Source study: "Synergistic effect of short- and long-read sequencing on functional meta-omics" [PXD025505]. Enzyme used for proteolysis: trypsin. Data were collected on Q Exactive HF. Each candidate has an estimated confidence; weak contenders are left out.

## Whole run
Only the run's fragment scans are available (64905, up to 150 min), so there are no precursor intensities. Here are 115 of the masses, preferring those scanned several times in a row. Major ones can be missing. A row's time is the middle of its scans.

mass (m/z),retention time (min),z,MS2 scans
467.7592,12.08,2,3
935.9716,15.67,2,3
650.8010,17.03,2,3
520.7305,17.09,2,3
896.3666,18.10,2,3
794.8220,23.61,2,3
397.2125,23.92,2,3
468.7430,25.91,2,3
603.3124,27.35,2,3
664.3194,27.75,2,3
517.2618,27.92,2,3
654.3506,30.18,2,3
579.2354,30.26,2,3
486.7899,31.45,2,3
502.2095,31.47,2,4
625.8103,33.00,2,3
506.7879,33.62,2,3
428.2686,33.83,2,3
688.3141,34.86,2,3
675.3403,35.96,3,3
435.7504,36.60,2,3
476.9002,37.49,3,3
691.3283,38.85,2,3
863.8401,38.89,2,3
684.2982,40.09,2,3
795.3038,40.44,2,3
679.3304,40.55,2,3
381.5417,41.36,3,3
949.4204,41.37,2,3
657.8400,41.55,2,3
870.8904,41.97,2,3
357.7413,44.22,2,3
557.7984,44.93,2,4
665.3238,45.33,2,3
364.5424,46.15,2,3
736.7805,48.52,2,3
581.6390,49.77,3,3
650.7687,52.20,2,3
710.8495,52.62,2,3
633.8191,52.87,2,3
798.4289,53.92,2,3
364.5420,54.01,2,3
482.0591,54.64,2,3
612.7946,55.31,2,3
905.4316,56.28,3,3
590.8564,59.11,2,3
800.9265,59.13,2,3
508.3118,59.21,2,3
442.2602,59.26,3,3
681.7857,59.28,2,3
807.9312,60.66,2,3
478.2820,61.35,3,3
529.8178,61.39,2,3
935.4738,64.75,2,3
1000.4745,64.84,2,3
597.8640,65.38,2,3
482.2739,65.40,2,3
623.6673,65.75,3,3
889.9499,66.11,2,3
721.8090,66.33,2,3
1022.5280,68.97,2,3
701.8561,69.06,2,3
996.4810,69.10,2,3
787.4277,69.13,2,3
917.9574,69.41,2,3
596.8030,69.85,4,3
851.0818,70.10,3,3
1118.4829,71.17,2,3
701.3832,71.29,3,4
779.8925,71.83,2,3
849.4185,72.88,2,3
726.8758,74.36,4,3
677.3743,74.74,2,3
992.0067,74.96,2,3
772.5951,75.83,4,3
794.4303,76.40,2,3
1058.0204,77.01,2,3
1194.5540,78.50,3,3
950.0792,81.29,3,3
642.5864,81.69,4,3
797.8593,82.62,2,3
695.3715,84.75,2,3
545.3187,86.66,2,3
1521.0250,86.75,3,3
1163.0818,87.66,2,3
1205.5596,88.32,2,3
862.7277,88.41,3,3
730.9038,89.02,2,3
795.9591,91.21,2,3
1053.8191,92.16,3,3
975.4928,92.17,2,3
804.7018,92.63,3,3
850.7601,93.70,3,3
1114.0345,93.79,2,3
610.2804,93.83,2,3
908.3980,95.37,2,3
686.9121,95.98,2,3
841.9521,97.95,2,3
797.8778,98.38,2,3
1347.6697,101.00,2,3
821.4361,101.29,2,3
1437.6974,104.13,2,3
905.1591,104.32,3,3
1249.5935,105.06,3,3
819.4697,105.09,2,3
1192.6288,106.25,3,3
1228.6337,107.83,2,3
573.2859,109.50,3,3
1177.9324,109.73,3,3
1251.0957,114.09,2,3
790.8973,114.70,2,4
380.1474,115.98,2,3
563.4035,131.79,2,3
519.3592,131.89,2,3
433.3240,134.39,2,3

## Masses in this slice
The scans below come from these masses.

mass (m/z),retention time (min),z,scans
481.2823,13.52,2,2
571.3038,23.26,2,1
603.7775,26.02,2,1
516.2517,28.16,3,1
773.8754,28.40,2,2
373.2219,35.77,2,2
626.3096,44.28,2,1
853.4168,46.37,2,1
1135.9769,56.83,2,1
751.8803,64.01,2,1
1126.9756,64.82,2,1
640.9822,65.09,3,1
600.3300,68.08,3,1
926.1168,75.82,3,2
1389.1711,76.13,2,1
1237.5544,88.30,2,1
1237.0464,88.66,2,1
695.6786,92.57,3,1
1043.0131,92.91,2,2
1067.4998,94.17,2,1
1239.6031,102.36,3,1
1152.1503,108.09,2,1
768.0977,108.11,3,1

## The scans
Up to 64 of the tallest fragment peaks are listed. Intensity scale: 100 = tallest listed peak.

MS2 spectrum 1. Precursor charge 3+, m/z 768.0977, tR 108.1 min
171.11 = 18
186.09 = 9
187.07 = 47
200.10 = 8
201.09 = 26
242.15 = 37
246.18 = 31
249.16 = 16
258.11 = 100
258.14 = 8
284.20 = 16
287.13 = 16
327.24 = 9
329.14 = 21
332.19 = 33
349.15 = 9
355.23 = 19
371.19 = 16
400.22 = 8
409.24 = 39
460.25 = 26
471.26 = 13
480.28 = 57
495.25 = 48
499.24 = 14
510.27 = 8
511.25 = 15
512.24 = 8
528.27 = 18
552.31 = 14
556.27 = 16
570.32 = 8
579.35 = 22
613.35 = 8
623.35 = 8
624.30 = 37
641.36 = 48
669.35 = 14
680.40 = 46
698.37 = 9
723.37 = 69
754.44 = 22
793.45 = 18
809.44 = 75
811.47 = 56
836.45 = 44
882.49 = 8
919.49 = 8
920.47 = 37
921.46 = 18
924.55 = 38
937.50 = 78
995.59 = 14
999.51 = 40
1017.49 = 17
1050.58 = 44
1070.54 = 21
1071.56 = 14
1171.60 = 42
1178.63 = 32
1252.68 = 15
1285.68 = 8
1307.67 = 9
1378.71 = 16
Marked peaks: y2+ = 246.18, y3+ = 409.24, y4+ = 480.28, y5+ = 579.35, y6+ = 680.40, y7+ = 809.44, y8+ = 937.50, y9+ = 1050.58, y11+ = 1178.63, y12+ = 1307.67, y13+ = 1378.71, b2+ = 171.11, b3+ = 284.20, b4+ = 355.23, b6+ = 570.32, b7+ = 641.36, b8+ = 754.44, b9+ = 811.47, b10+ = 924.55, b11+ = 995.59, b14+ = 1252.68, y6-NH3++ = 332.19, y8-H2O+ = 919.49, y8-NH3+ = 920.47, y8-H2O++ = 460.25, b6-H2O+ = 552.31, b7-H2O+ = 623.35, b9-H2O+ = 793.45, a4+ = 327.24, EG internal = 187.07, QA internal = 200.10, AE internal = 201.09, LQ internal = 242.15, QE internal = 258.11, ASQ internal = 287.13, AEGA internal = 329.14, LQE internal = 371.19, IASQ internal = 400.22
Shortlist:
  IGIASQALGIAEGALQETVAYVK (prob. 90%)

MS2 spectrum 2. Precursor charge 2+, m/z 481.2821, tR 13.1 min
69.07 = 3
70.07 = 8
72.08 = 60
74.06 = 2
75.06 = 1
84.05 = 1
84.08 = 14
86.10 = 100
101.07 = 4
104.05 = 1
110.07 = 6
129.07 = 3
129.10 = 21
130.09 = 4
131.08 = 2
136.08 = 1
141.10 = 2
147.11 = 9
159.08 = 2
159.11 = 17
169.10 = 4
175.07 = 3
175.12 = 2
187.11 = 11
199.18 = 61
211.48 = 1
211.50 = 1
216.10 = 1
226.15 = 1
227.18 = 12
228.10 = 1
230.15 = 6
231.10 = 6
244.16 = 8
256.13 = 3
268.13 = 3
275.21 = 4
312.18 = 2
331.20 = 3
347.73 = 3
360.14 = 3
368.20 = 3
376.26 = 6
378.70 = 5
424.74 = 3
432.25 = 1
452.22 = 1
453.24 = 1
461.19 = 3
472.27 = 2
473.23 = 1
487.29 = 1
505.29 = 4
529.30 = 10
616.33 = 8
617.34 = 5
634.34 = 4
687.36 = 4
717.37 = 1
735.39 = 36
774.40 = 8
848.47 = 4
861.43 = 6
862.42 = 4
Marked peaks: none
Shortlist: no reliable match

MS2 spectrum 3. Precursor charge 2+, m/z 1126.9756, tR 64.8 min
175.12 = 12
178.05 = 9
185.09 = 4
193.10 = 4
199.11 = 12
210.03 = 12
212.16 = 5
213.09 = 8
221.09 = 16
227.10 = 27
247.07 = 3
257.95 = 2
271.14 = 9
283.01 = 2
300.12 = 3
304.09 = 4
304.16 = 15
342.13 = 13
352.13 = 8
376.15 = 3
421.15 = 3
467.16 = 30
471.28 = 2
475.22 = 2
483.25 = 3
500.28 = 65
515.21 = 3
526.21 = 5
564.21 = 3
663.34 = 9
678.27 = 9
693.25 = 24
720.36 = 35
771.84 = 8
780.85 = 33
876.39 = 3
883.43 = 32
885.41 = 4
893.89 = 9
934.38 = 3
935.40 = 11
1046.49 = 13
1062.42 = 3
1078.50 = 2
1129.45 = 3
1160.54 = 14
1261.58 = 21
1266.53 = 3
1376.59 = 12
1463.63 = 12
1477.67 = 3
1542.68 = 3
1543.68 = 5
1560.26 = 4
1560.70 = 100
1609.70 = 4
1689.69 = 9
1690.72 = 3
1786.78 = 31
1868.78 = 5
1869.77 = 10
Marked peaks: y1+ = 175.12, y2+ = 304.16, y4+ = 500.28, y5+ = 663.34, y6+ = 720.36, y7+ = 883.43, y8+ = 1046.49, y9+ = 1160.54, y10+ = 1261.58, y11+ = 1376.59, y12+ = 1463.63, y13+ = 1560.70, y13++ = 780.85, y15+ = 1786.78, y15++ = 893.89, b2+ = 221.09, b3+ = 352.13, b4+ = 467.16, b5+ = 564.21, b6+ = 693.25, y4-NH3+ = 483.25, y13-H2O+ = 1542.68, y13-NH3+ = 1543.68, y13-H2O++ = 771.84, a2+ = 193.10, PS internal = 185.09, PE-CO internal = 199.11, DP internal = 213.09, PE internal = 227.10, MD internal = 247.07, PSD internal = 300.12, GMD internal = 304.09, DPE internal = 342.13, PSDTN internal = 515.21, PEPSD internal = 526.21, PSDTNY internal = 678.27
Shortlist:
  YGMDPEPSDTNYYGYPVER (prob. 99%)

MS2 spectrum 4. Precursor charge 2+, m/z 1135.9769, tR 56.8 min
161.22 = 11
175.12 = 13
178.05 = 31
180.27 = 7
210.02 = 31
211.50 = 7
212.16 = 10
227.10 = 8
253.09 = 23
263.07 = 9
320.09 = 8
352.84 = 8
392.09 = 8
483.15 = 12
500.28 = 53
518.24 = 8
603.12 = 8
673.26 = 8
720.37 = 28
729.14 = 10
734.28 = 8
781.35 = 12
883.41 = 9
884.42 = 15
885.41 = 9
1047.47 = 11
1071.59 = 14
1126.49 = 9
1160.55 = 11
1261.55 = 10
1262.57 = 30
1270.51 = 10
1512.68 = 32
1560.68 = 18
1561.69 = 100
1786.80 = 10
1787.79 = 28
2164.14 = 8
Marked peaks: y1+ = 175.12, y4+ = 500.28, y6+ = 720.37, y10+ = 1262.57, y13+ = 1561.69, y13++ = 781.35, y15+ = 1787.79, b4+ = 483.15, PE internal = 227.10, M(ox)D internal = 263.07
Shortlist:
  YGM(ox)DPEPSDTN(deam)YYGYPVER isolated at M+1 (prob. 75%)
  YGM(ox)DPEPSDTNYYGYPVER isolated at M+2 (prob. 15%)
The extra dalton could be deamidation or an isotope peak.

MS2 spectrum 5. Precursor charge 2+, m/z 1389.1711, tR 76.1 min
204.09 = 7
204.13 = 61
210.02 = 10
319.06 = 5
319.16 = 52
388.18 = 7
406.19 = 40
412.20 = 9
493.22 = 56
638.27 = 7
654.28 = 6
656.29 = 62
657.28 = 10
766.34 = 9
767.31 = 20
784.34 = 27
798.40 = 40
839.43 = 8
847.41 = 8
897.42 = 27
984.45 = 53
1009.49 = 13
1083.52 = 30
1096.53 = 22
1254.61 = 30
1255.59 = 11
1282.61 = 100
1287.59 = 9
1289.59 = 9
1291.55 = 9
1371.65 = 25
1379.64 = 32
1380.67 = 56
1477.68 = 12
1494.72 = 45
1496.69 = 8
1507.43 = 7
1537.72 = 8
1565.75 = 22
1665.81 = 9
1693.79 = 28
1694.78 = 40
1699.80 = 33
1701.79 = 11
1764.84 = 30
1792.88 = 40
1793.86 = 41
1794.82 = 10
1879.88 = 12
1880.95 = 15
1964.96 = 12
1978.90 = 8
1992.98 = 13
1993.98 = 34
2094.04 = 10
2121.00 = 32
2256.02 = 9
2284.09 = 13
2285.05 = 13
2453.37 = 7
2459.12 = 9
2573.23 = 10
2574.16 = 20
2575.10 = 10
Marked peaks: y2+ = 204.13, y3+ = 319.16, y4+ = 406.19, y5+ = 493.22, y6+ = 656.29, y7+ = 784.34, y8+ = 897.42, y9+ = 984.45, y10+ = 1083.52, y13+ = 1494.72, y17+ = 1978.90, y23++ = 1289.59, b8+ = 798.40, b10+ = 1009.49, b11+ = 1096.53, b12+ = 1282.61, b14+ = 1565.75, b15+ = 1693.79, b15++ = 847.41, b16+ = 1792.88, b17+ = 1879.88, b18+ = 1992.98, b19+ = 2121.00, b20+ = 2284.09, b23+ = 2573.23, y4-H2O+ = 388.18, y6-H2O+ = 638.27, y7-H2O+ = 766.34, y7-NH3+ = 767.31, y12-NH3+ = 1380.67, y13-NH3+ = 1477.68, a12+ = 1254.61, precursor-H2O++ = 1379.64, b15+ isotope = 1694.78, b18+ isotope = 1993.98
Shortlist:
  VVGGEEARPNSWPWQVSLQYSSN(deam)GK isolated at M+1 (prob. 90%)

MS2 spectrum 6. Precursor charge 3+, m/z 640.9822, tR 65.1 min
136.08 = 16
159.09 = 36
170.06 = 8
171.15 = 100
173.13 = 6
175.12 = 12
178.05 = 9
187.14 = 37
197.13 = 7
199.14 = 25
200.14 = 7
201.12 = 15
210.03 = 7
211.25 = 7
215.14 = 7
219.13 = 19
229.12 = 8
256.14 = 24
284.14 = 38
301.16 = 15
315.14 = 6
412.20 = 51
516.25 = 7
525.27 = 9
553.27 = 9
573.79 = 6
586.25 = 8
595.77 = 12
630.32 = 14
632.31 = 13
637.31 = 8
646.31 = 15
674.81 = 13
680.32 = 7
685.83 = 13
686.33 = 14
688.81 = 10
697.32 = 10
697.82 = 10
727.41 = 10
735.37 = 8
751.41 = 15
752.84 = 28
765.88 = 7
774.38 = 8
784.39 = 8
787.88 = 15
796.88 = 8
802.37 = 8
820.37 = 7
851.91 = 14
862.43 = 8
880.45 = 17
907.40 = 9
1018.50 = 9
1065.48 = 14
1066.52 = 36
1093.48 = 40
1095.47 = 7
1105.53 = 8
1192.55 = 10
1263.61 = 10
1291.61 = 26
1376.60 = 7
Marked peaks: y2+ = 219.13, y5+ = 630.32, b2+ = 199.14, b8+ = 784.39, b10+ = 1018.50, b11+ = 1105.53, b11++ = 553.27, b12+ = 1291.61, b12++ = 646.31, b14++ = 787.88, b15++ = 851.91, y2-H2O+ = 201.12, y4-NH3+ = 516.25, b12-H2O++ = 637.31, b13-H2O++ = 685.83, b13-NH3++ = 686.33, a2+ = 171.15, a12+ = 1263.61, PWQ internal = 412.20, W immonium = 159.09
Shortlist:
  VVGGEDARPHSWPWQIS (prob. 85%)

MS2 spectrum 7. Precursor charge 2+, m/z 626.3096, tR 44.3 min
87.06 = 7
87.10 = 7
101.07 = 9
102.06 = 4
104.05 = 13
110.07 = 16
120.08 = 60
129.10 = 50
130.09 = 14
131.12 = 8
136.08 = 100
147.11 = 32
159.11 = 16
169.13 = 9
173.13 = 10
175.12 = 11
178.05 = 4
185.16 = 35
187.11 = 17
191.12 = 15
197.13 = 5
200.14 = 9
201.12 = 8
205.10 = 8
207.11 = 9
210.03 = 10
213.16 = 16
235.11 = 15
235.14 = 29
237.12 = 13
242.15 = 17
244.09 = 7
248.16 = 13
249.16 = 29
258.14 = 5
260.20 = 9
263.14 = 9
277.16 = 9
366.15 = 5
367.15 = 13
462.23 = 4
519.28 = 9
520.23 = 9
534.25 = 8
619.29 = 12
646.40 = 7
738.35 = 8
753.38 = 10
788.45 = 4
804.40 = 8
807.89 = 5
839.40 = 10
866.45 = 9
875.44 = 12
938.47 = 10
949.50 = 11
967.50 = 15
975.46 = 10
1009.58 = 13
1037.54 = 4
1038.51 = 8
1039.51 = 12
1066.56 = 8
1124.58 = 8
Marked peaks: y1+ = 147.11, y5+ = 619.29, y8+ = 975.46, b2+ = 277.16, b4+ = 520.23, y1-H2O+ = 129.10, y1-NH3+ = 130.09, y2-H2O+ = 258.14, a2+ = 249.16, N immonium = 87.06, E immonium = 102.06, Y immonium = 136.08
Shortlist:
  LYENIVDEEK (prob. 60%)

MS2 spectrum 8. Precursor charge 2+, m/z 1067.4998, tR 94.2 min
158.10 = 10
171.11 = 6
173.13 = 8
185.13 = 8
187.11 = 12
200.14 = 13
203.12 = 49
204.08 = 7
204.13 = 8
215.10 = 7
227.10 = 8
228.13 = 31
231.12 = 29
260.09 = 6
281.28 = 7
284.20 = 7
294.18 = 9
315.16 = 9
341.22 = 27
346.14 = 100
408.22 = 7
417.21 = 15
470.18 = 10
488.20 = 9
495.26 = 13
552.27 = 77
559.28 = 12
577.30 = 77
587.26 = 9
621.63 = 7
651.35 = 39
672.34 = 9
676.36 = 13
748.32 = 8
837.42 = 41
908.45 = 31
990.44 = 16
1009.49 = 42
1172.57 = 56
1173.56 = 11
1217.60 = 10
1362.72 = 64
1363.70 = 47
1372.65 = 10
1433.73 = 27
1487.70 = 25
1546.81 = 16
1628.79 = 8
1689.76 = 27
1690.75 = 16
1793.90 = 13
Marked peaks: y2+ = 294.18, y3+ = 408.22, y4+ = 495.26, y5+ = 552.27, y6+ = 651.35, y7+ = 837.42, y8+ = 908.45, y9+ = 1009.49, y10+ = 1172.57, y13+ = 1487.70, y15+ = 1689.76, b2+ = 231.12, b3+ = 346.14, a2+ = 203.12, VS internal = 187.11, VD internal = 215.10
Shortlist:
  MVDVSDDSLYTAWVGSNFK (prob. 90%)

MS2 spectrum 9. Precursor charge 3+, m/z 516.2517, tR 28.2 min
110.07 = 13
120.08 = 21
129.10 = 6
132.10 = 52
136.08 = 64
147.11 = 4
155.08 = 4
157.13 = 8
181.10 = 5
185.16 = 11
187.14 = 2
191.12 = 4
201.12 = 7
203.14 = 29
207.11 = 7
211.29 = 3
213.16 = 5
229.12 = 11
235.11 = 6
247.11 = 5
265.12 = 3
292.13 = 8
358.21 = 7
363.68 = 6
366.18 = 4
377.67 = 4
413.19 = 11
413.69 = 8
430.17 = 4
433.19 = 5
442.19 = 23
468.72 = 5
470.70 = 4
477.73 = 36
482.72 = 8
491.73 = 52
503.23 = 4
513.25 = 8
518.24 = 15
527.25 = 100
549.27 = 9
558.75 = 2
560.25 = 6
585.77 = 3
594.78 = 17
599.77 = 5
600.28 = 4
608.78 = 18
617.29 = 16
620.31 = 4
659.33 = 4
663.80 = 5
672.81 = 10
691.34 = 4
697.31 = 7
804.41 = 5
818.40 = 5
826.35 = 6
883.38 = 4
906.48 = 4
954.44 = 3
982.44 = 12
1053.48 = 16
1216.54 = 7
Marked peaks: y1+ = 132.10, y2+ = 203.14, b2+ = 229.12, b3+ = 366.18, b5+ = 560.25, b6+ = 697.31, b7+ = 826.35, b7++ = 413.69, b8+ = 883.38, b8++ = 442.19, b9+ = 982.44, b9++ = 491.73, b10+ = 1053.48, b10++ = 527.25, b11+ = 1216.54, b11++ = 608.78, b12++ = 672.81, b8-H2O++ = 433.19, b9-H2O++ = 482.72, b10-H2O++ = 518.24, b11-H2O++ = 599.77, b12-H2O++ = 663.80, a2+ = 201.12, AY-CO internal = 207.11, AY internal = 235.11, YQ internal = 292.13, H immonium = 110.07, Y immonium = 136.08
Shortlist:
  IDHGHHEGVAYQAL (prob. 99%)

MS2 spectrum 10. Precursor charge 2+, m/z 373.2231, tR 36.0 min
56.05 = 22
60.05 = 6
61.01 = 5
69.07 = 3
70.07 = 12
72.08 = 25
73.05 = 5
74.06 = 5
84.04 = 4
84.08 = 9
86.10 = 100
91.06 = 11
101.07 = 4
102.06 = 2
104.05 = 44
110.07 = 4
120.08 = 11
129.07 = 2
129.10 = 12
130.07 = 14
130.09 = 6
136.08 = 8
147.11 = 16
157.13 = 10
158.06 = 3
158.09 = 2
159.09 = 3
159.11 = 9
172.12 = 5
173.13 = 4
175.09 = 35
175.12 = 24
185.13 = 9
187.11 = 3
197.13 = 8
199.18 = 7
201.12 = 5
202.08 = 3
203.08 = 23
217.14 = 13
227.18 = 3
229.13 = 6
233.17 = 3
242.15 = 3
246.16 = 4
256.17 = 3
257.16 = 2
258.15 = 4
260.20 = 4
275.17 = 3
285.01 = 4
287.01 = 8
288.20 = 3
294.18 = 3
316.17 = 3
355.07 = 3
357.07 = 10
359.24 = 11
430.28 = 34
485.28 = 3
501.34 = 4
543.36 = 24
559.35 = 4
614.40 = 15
Marked peaks: y1+ = 175.12, y2+ = 246.16, y3+ = 359.24, y4+ = 430.28, y5+ = 543.36, y6+ = 614.40, b2+ = 203.08, b3+ = 316.17, y1-NH3+ = 158.09, y2-NH3+ = 229.13, a2+ = 175.09, AI-CO internal = 157.13, AI internal = 185.13, AIA internal = 256.17, L/I immonium = 86.10, M immonium = 104.05
Shortlist:
  MAIAIAR (prob. 98%)

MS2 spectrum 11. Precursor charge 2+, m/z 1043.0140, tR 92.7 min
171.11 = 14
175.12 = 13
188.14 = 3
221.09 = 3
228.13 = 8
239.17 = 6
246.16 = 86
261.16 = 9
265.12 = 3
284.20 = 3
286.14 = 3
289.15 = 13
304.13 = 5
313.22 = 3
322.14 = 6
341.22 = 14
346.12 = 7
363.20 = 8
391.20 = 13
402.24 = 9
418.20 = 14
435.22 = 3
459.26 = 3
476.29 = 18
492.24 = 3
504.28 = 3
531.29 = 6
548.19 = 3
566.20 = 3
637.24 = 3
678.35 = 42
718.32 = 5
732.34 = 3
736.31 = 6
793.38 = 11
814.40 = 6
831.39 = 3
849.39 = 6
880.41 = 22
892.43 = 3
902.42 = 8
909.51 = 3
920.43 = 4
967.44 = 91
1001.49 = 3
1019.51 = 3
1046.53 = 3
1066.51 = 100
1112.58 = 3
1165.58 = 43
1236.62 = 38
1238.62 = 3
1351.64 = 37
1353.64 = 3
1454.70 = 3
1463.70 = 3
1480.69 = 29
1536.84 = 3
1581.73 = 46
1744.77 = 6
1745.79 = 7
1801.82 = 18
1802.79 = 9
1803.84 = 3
Marked peaks: y1+ = 175.12, y2+ = 246.16, y4+ = 418.20, y5+ = 531.29, y6+ = 678.35, y7+ = 793.38, y8+ = 880.41, y9+ = 967.44, y10+ = 1066.51, y11+ = 1165.58, y12+ = 1236.62, y13+ = 1351.64, y14+ = 1480.69, y15+ = 1581.73, y17+ = 1801.82, b2+ = 171.11, b3+ = 284.20, b4+ = 341.22, b5+ = 504.28, b8+ = 849.39, b9+ = 920.43, b10+ = 1019.51, y14-NH3++ = 732.34, b8-H2O+ = 831.39, b9-H2O+ = 902.42, b10-H2O+ = 1001.49, a4+ = 313.22, a5+ = 476.29, a9+ = 892.43, GY internal = 221.09, FL internal = 261.16, YT internal = 265.12, DAV internal = 286.14, GYT internal = 322.14, TED internal = 346.12, LGYT internal = 435.22
Shortlist:
  GILGYTEDAVVSSDFLGDAR (prob. 99%)

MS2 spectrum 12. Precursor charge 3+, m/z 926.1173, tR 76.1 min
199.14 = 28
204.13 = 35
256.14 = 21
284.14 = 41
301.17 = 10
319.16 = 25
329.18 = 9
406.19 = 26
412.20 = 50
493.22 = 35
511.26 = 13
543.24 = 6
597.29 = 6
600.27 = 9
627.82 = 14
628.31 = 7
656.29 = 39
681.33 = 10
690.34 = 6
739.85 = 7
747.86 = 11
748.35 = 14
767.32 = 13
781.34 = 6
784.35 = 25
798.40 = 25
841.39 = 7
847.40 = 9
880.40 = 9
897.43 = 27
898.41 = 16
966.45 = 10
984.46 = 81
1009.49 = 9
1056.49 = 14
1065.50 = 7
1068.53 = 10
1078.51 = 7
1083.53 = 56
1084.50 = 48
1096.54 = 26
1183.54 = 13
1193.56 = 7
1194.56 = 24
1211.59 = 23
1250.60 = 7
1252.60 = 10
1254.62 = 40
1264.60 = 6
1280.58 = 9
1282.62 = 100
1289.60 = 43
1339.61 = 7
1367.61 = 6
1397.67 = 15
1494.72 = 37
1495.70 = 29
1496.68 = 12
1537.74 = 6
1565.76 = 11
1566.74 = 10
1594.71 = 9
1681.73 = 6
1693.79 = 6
Marked peaks: y2+ = 204.13, y3+ = 319.16, y4+ = 406.19, y5+ = 493.22, y6+ = 656.29, y7+ = 784.35, y8+ = 897.43, y9+ = 984.46, y10+ = 1083.53, y11+ = 1211.59, y12+ = 1397.67, y13+ = 1494.72, y13++ = 747.86, y23++ = 1289.60, b2+ = 199.14, b8+ = 798.40, b11+ = 1096.54, b12+ = 1282.62, b13++ = 690.34, b14+ = 1565.76, b15+ = 1693.79, b15++ = 847.40, y7-NH3+ = 767.32, y8-NH3+ = 880.40, y9-H2O+ = 966.45, y11-NH3+ = 1194.56, y11-H2O++ = 597.29, y23-H2O++ = 1280.58, b12-H2O+ = 1264.60, b13-H2O++ = 681.33, a12+ = 1254.62, WP-CO internal = 256.14, WP internal = 284.14, SLQ internal = 329.18, PWQ internal = 412.20, PWQV internal = 511.26
Shortlist:
  VVGGEEARPNSWPWQVSLQYSSN(deam)GK (prob. 99%)

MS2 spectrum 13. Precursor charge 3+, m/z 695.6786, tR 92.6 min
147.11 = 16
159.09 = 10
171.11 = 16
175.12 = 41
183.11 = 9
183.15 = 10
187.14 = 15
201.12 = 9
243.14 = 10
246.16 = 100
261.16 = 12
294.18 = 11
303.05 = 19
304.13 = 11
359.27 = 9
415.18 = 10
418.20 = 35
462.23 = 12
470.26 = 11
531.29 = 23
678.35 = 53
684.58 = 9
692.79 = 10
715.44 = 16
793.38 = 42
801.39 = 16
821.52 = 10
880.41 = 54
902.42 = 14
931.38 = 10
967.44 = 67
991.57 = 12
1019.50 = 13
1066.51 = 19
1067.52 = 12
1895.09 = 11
The same neutral mass as scan 11, in a different charge state and at about the same time. The peaks in common include that scan's y2+, y4+, y5+, y6+, y7+, y8+, y9+ and y10+.
Marked peaks: y1+ = 175.12, y2+ = 246.16, y4+ = 418.20, y5+ = 531.29, y6+ = 678.35, y7+ = 793.38, y8+ = 880.41, y9+ = 967.44, y10+ = 1066.51, b2+ = 171.11, b10+ = 1019.50, b9-H2O+ = 902.42, FL internal = 261.16, EDAV internal = 415.18
Shortlist:
  GILGYTEDAVVSSDFLGDAR (prob. 99%)

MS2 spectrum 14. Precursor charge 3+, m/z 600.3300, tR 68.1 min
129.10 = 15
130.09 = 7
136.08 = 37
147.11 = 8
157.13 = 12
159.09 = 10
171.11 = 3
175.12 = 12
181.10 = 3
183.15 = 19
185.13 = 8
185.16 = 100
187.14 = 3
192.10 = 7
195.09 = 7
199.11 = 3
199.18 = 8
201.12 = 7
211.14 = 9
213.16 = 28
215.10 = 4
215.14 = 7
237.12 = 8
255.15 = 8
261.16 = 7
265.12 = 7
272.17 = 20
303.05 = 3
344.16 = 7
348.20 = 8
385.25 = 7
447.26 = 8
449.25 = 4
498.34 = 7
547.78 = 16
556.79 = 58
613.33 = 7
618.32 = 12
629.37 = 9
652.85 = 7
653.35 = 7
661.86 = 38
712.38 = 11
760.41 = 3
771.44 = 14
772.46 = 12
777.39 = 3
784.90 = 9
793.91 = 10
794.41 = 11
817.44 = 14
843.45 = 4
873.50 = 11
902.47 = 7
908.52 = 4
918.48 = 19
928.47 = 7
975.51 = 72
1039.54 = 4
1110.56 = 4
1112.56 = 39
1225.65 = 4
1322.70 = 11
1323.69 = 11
Marked peaks: y1+ = 175.12, y2+ = 272.17, y3+ = 385.25, y4+ = 498.34, y5+ = 629.37, y6+ = 760.41, y7+ = 817.44, y8+ = 918.48, y9+ = 975.51, y10+ = 1112.56, y10++ = 556.79, y11+ = 1225.65, y11++ = 613.33, y12+ = 1322.70, y12++ = 661.86, y13++ = 712.38, y14++ = 793.91, y15++ = 843.45, b2+ = 213.16, b10+ = 1039.54, y2-NH3+ = 255.15, y10-H2O++ = 547.78, y12-H2O++ = 652.85, y12-NH3++ = 653.35, y14-H2O++ = 784.90, a2+ = 185.16, TP-CO internal = 171.11, TP-H2O internal = 181.10, PI-CO internal = 183.15, HG internal = 195.09, TP internal = 199.11, PI internal = 211.14, YT-CO internal = 237.12, YT internal = 265.12, PIH internal = 348.20, TPIH internal = 449.25, Y immonium = 136.08, y14++ isotope = 794.41, y12+ isotope = 1323.69
Shortlist:
  IVYTPIHGTGMMLIPR (prob. 99%)

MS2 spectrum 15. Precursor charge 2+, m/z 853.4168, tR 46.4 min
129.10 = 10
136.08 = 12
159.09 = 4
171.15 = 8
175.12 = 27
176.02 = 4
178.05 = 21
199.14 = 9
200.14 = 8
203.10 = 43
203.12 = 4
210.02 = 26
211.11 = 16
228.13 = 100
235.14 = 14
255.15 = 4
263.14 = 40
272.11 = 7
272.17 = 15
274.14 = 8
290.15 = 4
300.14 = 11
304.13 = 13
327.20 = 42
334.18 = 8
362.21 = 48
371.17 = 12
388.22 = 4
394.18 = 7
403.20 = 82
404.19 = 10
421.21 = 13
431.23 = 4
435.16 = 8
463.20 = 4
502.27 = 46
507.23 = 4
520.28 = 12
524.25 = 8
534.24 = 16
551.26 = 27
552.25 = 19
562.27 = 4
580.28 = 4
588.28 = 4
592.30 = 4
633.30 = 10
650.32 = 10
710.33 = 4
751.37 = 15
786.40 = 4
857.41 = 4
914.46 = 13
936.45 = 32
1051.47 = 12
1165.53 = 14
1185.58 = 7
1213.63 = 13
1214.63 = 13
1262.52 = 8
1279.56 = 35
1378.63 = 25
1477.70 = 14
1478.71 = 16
Marked peaks: none
Shortlist: none found

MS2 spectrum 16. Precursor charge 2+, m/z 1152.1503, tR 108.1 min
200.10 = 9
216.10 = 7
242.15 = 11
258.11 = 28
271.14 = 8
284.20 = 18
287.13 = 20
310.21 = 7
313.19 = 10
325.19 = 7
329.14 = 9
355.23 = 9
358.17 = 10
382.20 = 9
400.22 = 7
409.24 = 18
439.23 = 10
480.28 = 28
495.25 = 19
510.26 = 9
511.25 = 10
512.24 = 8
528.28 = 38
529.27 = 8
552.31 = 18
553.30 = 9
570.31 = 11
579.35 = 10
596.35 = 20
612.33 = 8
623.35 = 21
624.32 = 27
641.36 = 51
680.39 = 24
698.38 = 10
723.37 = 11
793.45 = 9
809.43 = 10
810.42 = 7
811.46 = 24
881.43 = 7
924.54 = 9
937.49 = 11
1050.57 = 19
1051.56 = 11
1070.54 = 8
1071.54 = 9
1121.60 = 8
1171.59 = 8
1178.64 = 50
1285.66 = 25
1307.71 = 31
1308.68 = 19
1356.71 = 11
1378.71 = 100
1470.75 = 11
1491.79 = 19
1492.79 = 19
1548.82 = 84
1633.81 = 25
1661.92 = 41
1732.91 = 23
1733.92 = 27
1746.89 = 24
Marked peaks: y3+ = 409.24, y4+ = 480.28, y5+ = 579.35, y6+ = 680.39, y7+ = 809.43, y8+ = 937.49, y9+ = 1050.57, y10+ = 1121.60, y11+ = 1178.64, y12+ = 1307.71, y13+ = 1378.71, y14+ = 1491.79, y15+ = 1548.82, y16+ = 1661.92, y17+ = 1732.91, b3+ = 284.20, b4+ = 355.23, b7+ = 641.36, b9+ = 811.46, b10+ = 924.54, b6-H2O+ = 552.31, b6-NH3+ = 553.30, b7-H2O+ = 623.35, b9-H2O+ = 793.45, QA internal = 200.10, SQ internal = 216.10, LQ internal = 242.15, QE internal = 258.11, ASQ internal = 287.13, QAL internal = 313.19, AEGA internal = 329.14, ASQA internal = 358.17, IASQ internal = 400.22, y14+ isotope = 1492.79, y17+ isotope = 1733.92
Shortlist:
  IGIASQALGIAEGALQETVAYVK isolated at M+1 (prob. 90%)

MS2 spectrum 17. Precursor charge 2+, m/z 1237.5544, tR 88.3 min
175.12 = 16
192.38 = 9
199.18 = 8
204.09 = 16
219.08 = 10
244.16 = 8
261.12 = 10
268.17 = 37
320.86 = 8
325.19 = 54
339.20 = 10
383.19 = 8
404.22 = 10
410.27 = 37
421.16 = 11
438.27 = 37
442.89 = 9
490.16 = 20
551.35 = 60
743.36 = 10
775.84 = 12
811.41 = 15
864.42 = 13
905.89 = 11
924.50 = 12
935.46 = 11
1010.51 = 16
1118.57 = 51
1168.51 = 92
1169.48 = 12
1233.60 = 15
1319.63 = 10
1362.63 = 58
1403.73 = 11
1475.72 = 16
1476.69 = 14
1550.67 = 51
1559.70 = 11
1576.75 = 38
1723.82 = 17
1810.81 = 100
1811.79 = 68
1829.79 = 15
Marked peaks: y1+ = 175.12, y3+ = 404.22, y6+ = 811.41, y7+ = 924.50, y9+ = 1118.57, y10+ = 1233.60, y11+ = 1362.63, y12+ = 1475.72, y13+ = 1576.75, y14+ = 1723.82, b4+ = 490.16, a2+ = 219.08
Shortlist:
  DMQDMEFTIEDGHLYMLQTR isolated at M+1 (prob. 99%)

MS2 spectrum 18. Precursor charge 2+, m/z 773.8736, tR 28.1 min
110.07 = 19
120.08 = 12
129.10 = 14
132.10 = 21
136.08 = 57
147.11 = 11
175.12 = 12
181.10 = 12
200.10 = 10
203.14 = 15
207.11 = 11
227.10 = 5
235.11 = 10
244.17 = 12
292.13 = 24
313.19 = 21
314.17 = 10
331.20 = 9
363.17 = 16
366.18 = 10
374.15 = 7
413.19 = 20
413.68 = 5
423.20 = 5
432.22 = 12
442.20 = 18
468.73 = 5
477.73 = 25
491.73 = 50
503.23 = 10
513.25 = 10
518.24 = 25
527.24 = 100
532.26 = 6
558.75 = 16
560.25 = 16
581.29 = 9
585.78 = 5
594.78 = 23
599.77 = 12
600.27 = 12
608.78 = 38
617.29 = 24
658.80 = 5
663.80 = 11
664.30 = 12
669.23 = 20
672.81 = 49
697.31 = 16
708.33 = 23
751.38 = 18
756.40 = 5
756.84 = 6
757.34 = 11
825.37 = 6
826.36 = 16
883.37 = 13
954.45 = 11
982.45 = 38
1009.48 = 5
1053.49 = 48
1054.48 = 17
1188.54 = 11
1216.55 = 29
Same neutral mass as scan 9, at another charge and at about the same time. Shared peaks include scan 9's b9++, b10+, b10++, b11+, b11++, b12++, y1+ and y2+.
Marked peaks: y1+ = 132.10, y2+ = 203.14, y3+ = 331.20, b3+ = 366.18, b4+ = 423.20, b5+ = 560.25, b6+ = 697.31, b7+ = 826.36, b7++ = 413.68, b8+ = 883.37, b8++ = 442.20, b9+ = 982.45, b9++ = 491.73, b10+ = 1053.49, b10++ = 527.24, b11+ = 1216.55, b11++ = 608.78, b12++ = 672.81, b13++ = 708.33, y3-H2O+ = 313.19, y3-NH3+ = 314.17, b10-H2O++ = 518.24, b11-H2O++ = 599.77, b12-H2O++ = 663.80, b12-NH3++ = 664.30, a5+ = 532.26, a9+ = 954.45, QA internal = 200.10, AY-CO internal = 207.11, AY internal = 235.11, YQ internal = 292.13, AYQ internal = 363.17, H immonium = 110.07, Y immonium = 136.08, b11-H2O++ isotope = 600.27
Shortlist:
  IDHGHHEGVAYQAL (prob. 99%)

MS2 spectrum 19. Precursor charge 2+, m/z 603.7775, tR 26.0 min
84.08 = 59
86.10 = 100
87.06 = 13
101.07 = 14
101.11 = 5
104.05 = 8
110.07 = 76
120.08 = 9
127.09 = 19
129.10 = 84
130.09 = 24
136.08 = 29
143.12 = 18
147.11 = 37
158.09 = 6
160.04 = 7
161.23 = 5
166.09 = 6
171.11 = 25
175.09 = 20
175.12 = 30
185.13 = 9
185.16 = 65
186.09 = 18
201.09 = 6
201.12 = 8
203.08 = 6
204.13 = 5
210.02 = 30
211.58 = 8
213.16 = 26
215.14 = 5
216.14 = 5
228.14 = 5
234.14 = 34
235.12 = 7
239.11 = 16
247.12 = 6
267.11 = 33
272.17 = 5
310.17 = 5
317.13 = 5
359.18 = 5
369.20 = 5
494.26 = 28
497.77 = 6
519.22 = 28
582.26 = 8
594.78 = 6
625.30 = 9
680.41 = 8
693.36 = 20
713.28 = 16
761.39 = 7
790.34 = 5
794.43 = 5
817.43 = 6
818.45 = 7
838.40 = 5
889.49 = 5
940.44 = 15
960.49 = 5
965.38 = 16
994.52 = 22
Marked peaks: y1+ = 147.11, y2+ = 234.14, y4+ = 494.26, y5+ = 625.30, y8+ = 940.44, b2+ = 267.11, b5+ = 582.26, b6+ = 713.28, y1-H2O+ = 129.10, y1-NH3+ = 130.09, y2-H2O+ = 216.14, a2+ = 239.11, precursor-H2O++ = 594.78, K-NH3 immonium = 84.08, K immonium = 101.11, M immonium = 104.05, H immonium = 110.07, Y immonium = 136.08
Shortlist:
  HETVDMPYSK (prob. 99%)

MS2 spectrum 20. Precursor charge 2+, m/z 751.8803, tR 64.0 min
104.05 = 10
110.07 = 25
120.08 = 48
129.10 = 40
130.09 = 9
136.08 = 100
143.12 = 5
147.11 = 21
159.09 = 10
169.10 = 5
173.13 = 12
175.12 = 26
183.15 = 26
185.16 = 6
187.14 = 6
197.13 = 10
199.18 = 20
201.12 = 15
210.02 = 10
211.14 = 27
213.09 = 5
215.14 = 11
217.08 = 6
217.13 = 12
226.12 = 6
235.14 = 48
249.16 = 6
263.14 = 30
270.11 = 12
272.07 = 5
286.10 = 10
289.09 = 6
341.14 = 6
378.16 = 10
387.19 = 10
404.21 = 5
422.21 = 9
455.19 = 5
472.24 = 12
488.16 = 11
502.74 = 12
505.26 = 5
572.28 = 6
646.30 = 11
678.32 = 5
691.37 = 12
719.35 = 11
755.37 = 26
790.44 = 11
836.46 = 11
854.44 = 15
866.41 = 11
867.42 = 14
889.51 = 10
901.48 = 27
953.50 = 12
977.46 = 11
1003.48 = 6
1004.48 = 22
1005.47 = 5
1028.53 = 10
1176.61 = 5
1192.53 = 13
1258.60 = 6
Marked peaks: y1+ = 147.11, y3+ = 422.21, y6+ = 755.37, y7+ = 854.44, y8+ = 953.50, b2+ = 263.14, b3+ = 378.16, y1-H2O+ = 129.10, y1-NH3+ = 130.09, y6-CH4SO+ = 691.37, y7-CH4SO+ = 790.44, y8-CH4SO+ = 889.51, a2+ = 235.14, VDTA internal = 387.19, M immonium = 104.05, Y immonium = 136.08
Shortlist:
  YVDTAVVGYLM(ox)QK (prob. 99%)

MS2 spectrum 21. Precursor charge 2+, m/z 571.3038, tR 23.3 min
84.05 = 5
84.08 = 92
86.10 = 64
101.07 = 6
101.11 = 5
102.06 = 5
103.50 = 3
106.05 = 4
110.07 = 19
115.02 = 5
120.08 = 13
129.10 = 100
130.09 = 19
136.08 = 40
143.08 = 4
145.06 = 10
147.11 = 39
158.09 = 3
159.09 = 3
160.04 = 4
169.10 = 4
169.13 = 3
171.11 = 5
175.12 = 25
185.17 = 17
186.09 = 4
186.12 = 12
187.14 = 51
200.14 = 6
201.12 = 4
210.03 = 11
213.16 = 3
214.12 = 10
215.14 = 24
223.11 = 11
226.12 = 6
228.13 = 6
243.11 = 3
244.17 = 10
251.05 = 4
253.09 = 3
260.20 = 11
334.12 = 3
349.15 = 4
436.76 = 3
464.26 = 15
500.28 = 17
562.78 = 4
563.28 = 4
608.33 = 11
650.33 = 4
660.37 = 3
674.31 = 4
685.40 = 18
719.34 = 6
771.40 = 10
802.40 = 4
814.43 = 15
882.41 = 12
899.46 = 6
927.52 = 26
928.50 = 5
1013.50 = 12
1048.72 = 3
Marked peaks: y1+ = 147.11, y2+ = 260.20, y5+ = 608.33, y6+ = 771.40, y7+ = 899.46, y8+ = 1013.50, b6+ = 719.34, b7+ = 882.41, y1-H2O+ = 129.10, y1-NH3+ = 130.09, b2-NH3+ = 226.12, a1+ = 101.11, precursor-NH3++ = 562.78, QYG internal = 349.15, Q-NH3 immonium = 84.05, K-NH3 immonium = 84.08, L/I immonium = 86.10, Q immonium = 101.07, Y immonium = 136.08, precursor-NH3++ isotope = 563.28
Shortlist:
  KNQYGQYLK (prob. 99%)

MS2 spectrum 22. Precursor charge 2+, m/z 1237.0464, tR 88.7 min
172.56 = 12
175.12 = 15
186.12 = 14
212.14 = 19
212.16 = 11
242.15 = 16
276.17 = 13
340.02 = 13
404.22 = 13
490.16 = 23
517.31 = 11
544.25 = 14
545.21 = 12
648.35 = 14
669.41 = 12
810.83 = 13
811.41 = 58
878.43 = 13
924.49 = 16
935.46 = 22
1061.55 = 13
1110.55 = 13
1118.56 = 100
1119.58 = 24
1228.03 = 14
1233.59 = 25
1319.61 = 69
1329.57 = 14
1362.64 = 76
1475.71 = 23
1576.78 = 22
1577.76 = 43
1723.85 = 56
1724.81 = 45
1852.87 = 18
Marked peaks: y1+ = 175.12, y2+ = 276.17, y3+ = 404.22, y4+ = 517.31, y5+ = 648.35, y6+ = 811.41, y7+ = 924.49, y8+ = 1061.55, y9+ = 1118.56, y10+ = 1233.59, y11+ = 1362.64, y12+ = 1475.71, y13+ = 1576.78, y14+ = 1723.85, y15+ = 1852.87, b4+ = 490.16, precursor-H2O++ = 1228.03, LQ internal = 242.15
Shortlist:
  DMQDMEFTIEDGHLYMLQTR (prob. 99%)

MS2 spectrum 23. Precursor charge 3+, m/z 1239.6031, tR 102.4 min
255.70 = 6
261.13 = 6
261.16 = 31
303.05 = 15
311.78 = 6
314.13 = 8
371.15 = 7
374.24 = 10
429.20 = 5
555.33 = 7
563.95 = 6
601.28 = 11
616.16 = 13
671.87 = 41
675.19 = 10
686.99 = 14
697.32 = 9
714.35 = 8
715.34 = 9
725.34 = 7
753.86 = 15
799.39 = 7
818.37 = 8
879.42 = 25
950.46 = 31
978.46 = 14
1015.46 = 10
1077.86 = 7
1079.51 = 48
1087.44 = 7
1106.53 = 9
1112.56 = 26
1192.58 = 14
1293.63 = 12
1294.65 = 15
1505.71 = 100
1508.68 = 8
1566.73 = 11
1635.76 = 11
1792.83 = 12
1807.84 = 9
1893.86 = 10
Marked peaks: y7+ = 879.42, y8+ = 950.46, y9+ = 1079.51, y10+ = 1192.58, y11+ = 1293.63, y13+ = 1505.71, y16+ = 1792.83, y17+ = 1893.86, b2+ = 261.16, b3+ = 374.24, b8-NH3+ = 978.46, PDT internal = 314.13, PNNFQL internal = 714.35, y11+ isotope = 1294.65
Shortlist:
  FLLYTNENPNNFQLITGTEPDTIEASNFQLDR isolated at M+2 (prob. 45%)
  FLLYTNEN(deam)PNNFQLITGTEPDTIEASNFQLDR isolated at M+1 (prob. 10%)
  FLLYTNENPN(deam)NFQLITGTEPDTIEASNFQLDR isolated at M+1 (prob. 10%)
  FLLYTNENPNN(deam)FQLITGTEPDTIEASNFQLDR isolated at M+1 (prob. 10%)
The extra dalton could be deamidation or an isotope peak.

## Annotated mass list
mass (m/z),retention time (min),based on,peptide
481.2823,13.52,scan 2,unknown
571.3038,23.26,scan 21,KNQYGQYLK
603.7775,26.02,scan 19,HETVDMPYSK
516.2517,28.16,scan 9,IDHGHHEGVAYQAL
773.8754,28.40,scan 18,IDHGHHEGVAYQAL
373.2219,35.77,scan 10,MAIAIAR
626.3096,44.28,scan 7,LYENIVDEEK (uncertain)
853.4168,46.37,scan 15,unknown
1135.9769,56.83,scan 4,YGM(ox)DPEPSDTN(deam)YYGYPVER isolated at M+1 (uncertain)
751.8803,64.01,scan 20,YVDTAVVGYLM(ox)QK
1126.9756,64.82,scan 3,YGMDPEPSDTNYYGYPVER
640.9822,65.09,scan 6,VVGGEDARPHSWPWQIS
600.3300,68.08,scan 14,IVYTPIHGTGMMLIPR
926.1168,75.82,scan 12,VVGGEEARPNSWPWQVSLQYSSN(deam)GK
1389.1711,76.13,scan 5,VVGGEEARPNSWPWQVSLQYSSN(deam)GK isolated at M+1
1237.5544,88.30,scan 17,DMQDMEFTIEDGHLYMLQTR isolated at M+1
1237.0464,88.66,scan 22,DMQDMEFTIEDGHLYMLQTR
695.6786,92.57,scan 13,GILGYTEDAVVSSDFLGDAR
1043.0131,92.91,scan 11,GILGYTEDAVVSSDFLGDAR
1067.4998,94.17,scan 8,MVDVSDDSLYTAWVGSNFK
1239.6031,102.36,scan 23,FLLYTNENPNNFQLITGTEPDTIEASNFQLDR isolated at M+2 (only a guess)
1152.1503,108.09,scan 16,IGIASQALGIAEGALQETVAYVK isolated at M+1
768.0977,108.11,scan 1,IGIASQALGIAEGALQETVAYVK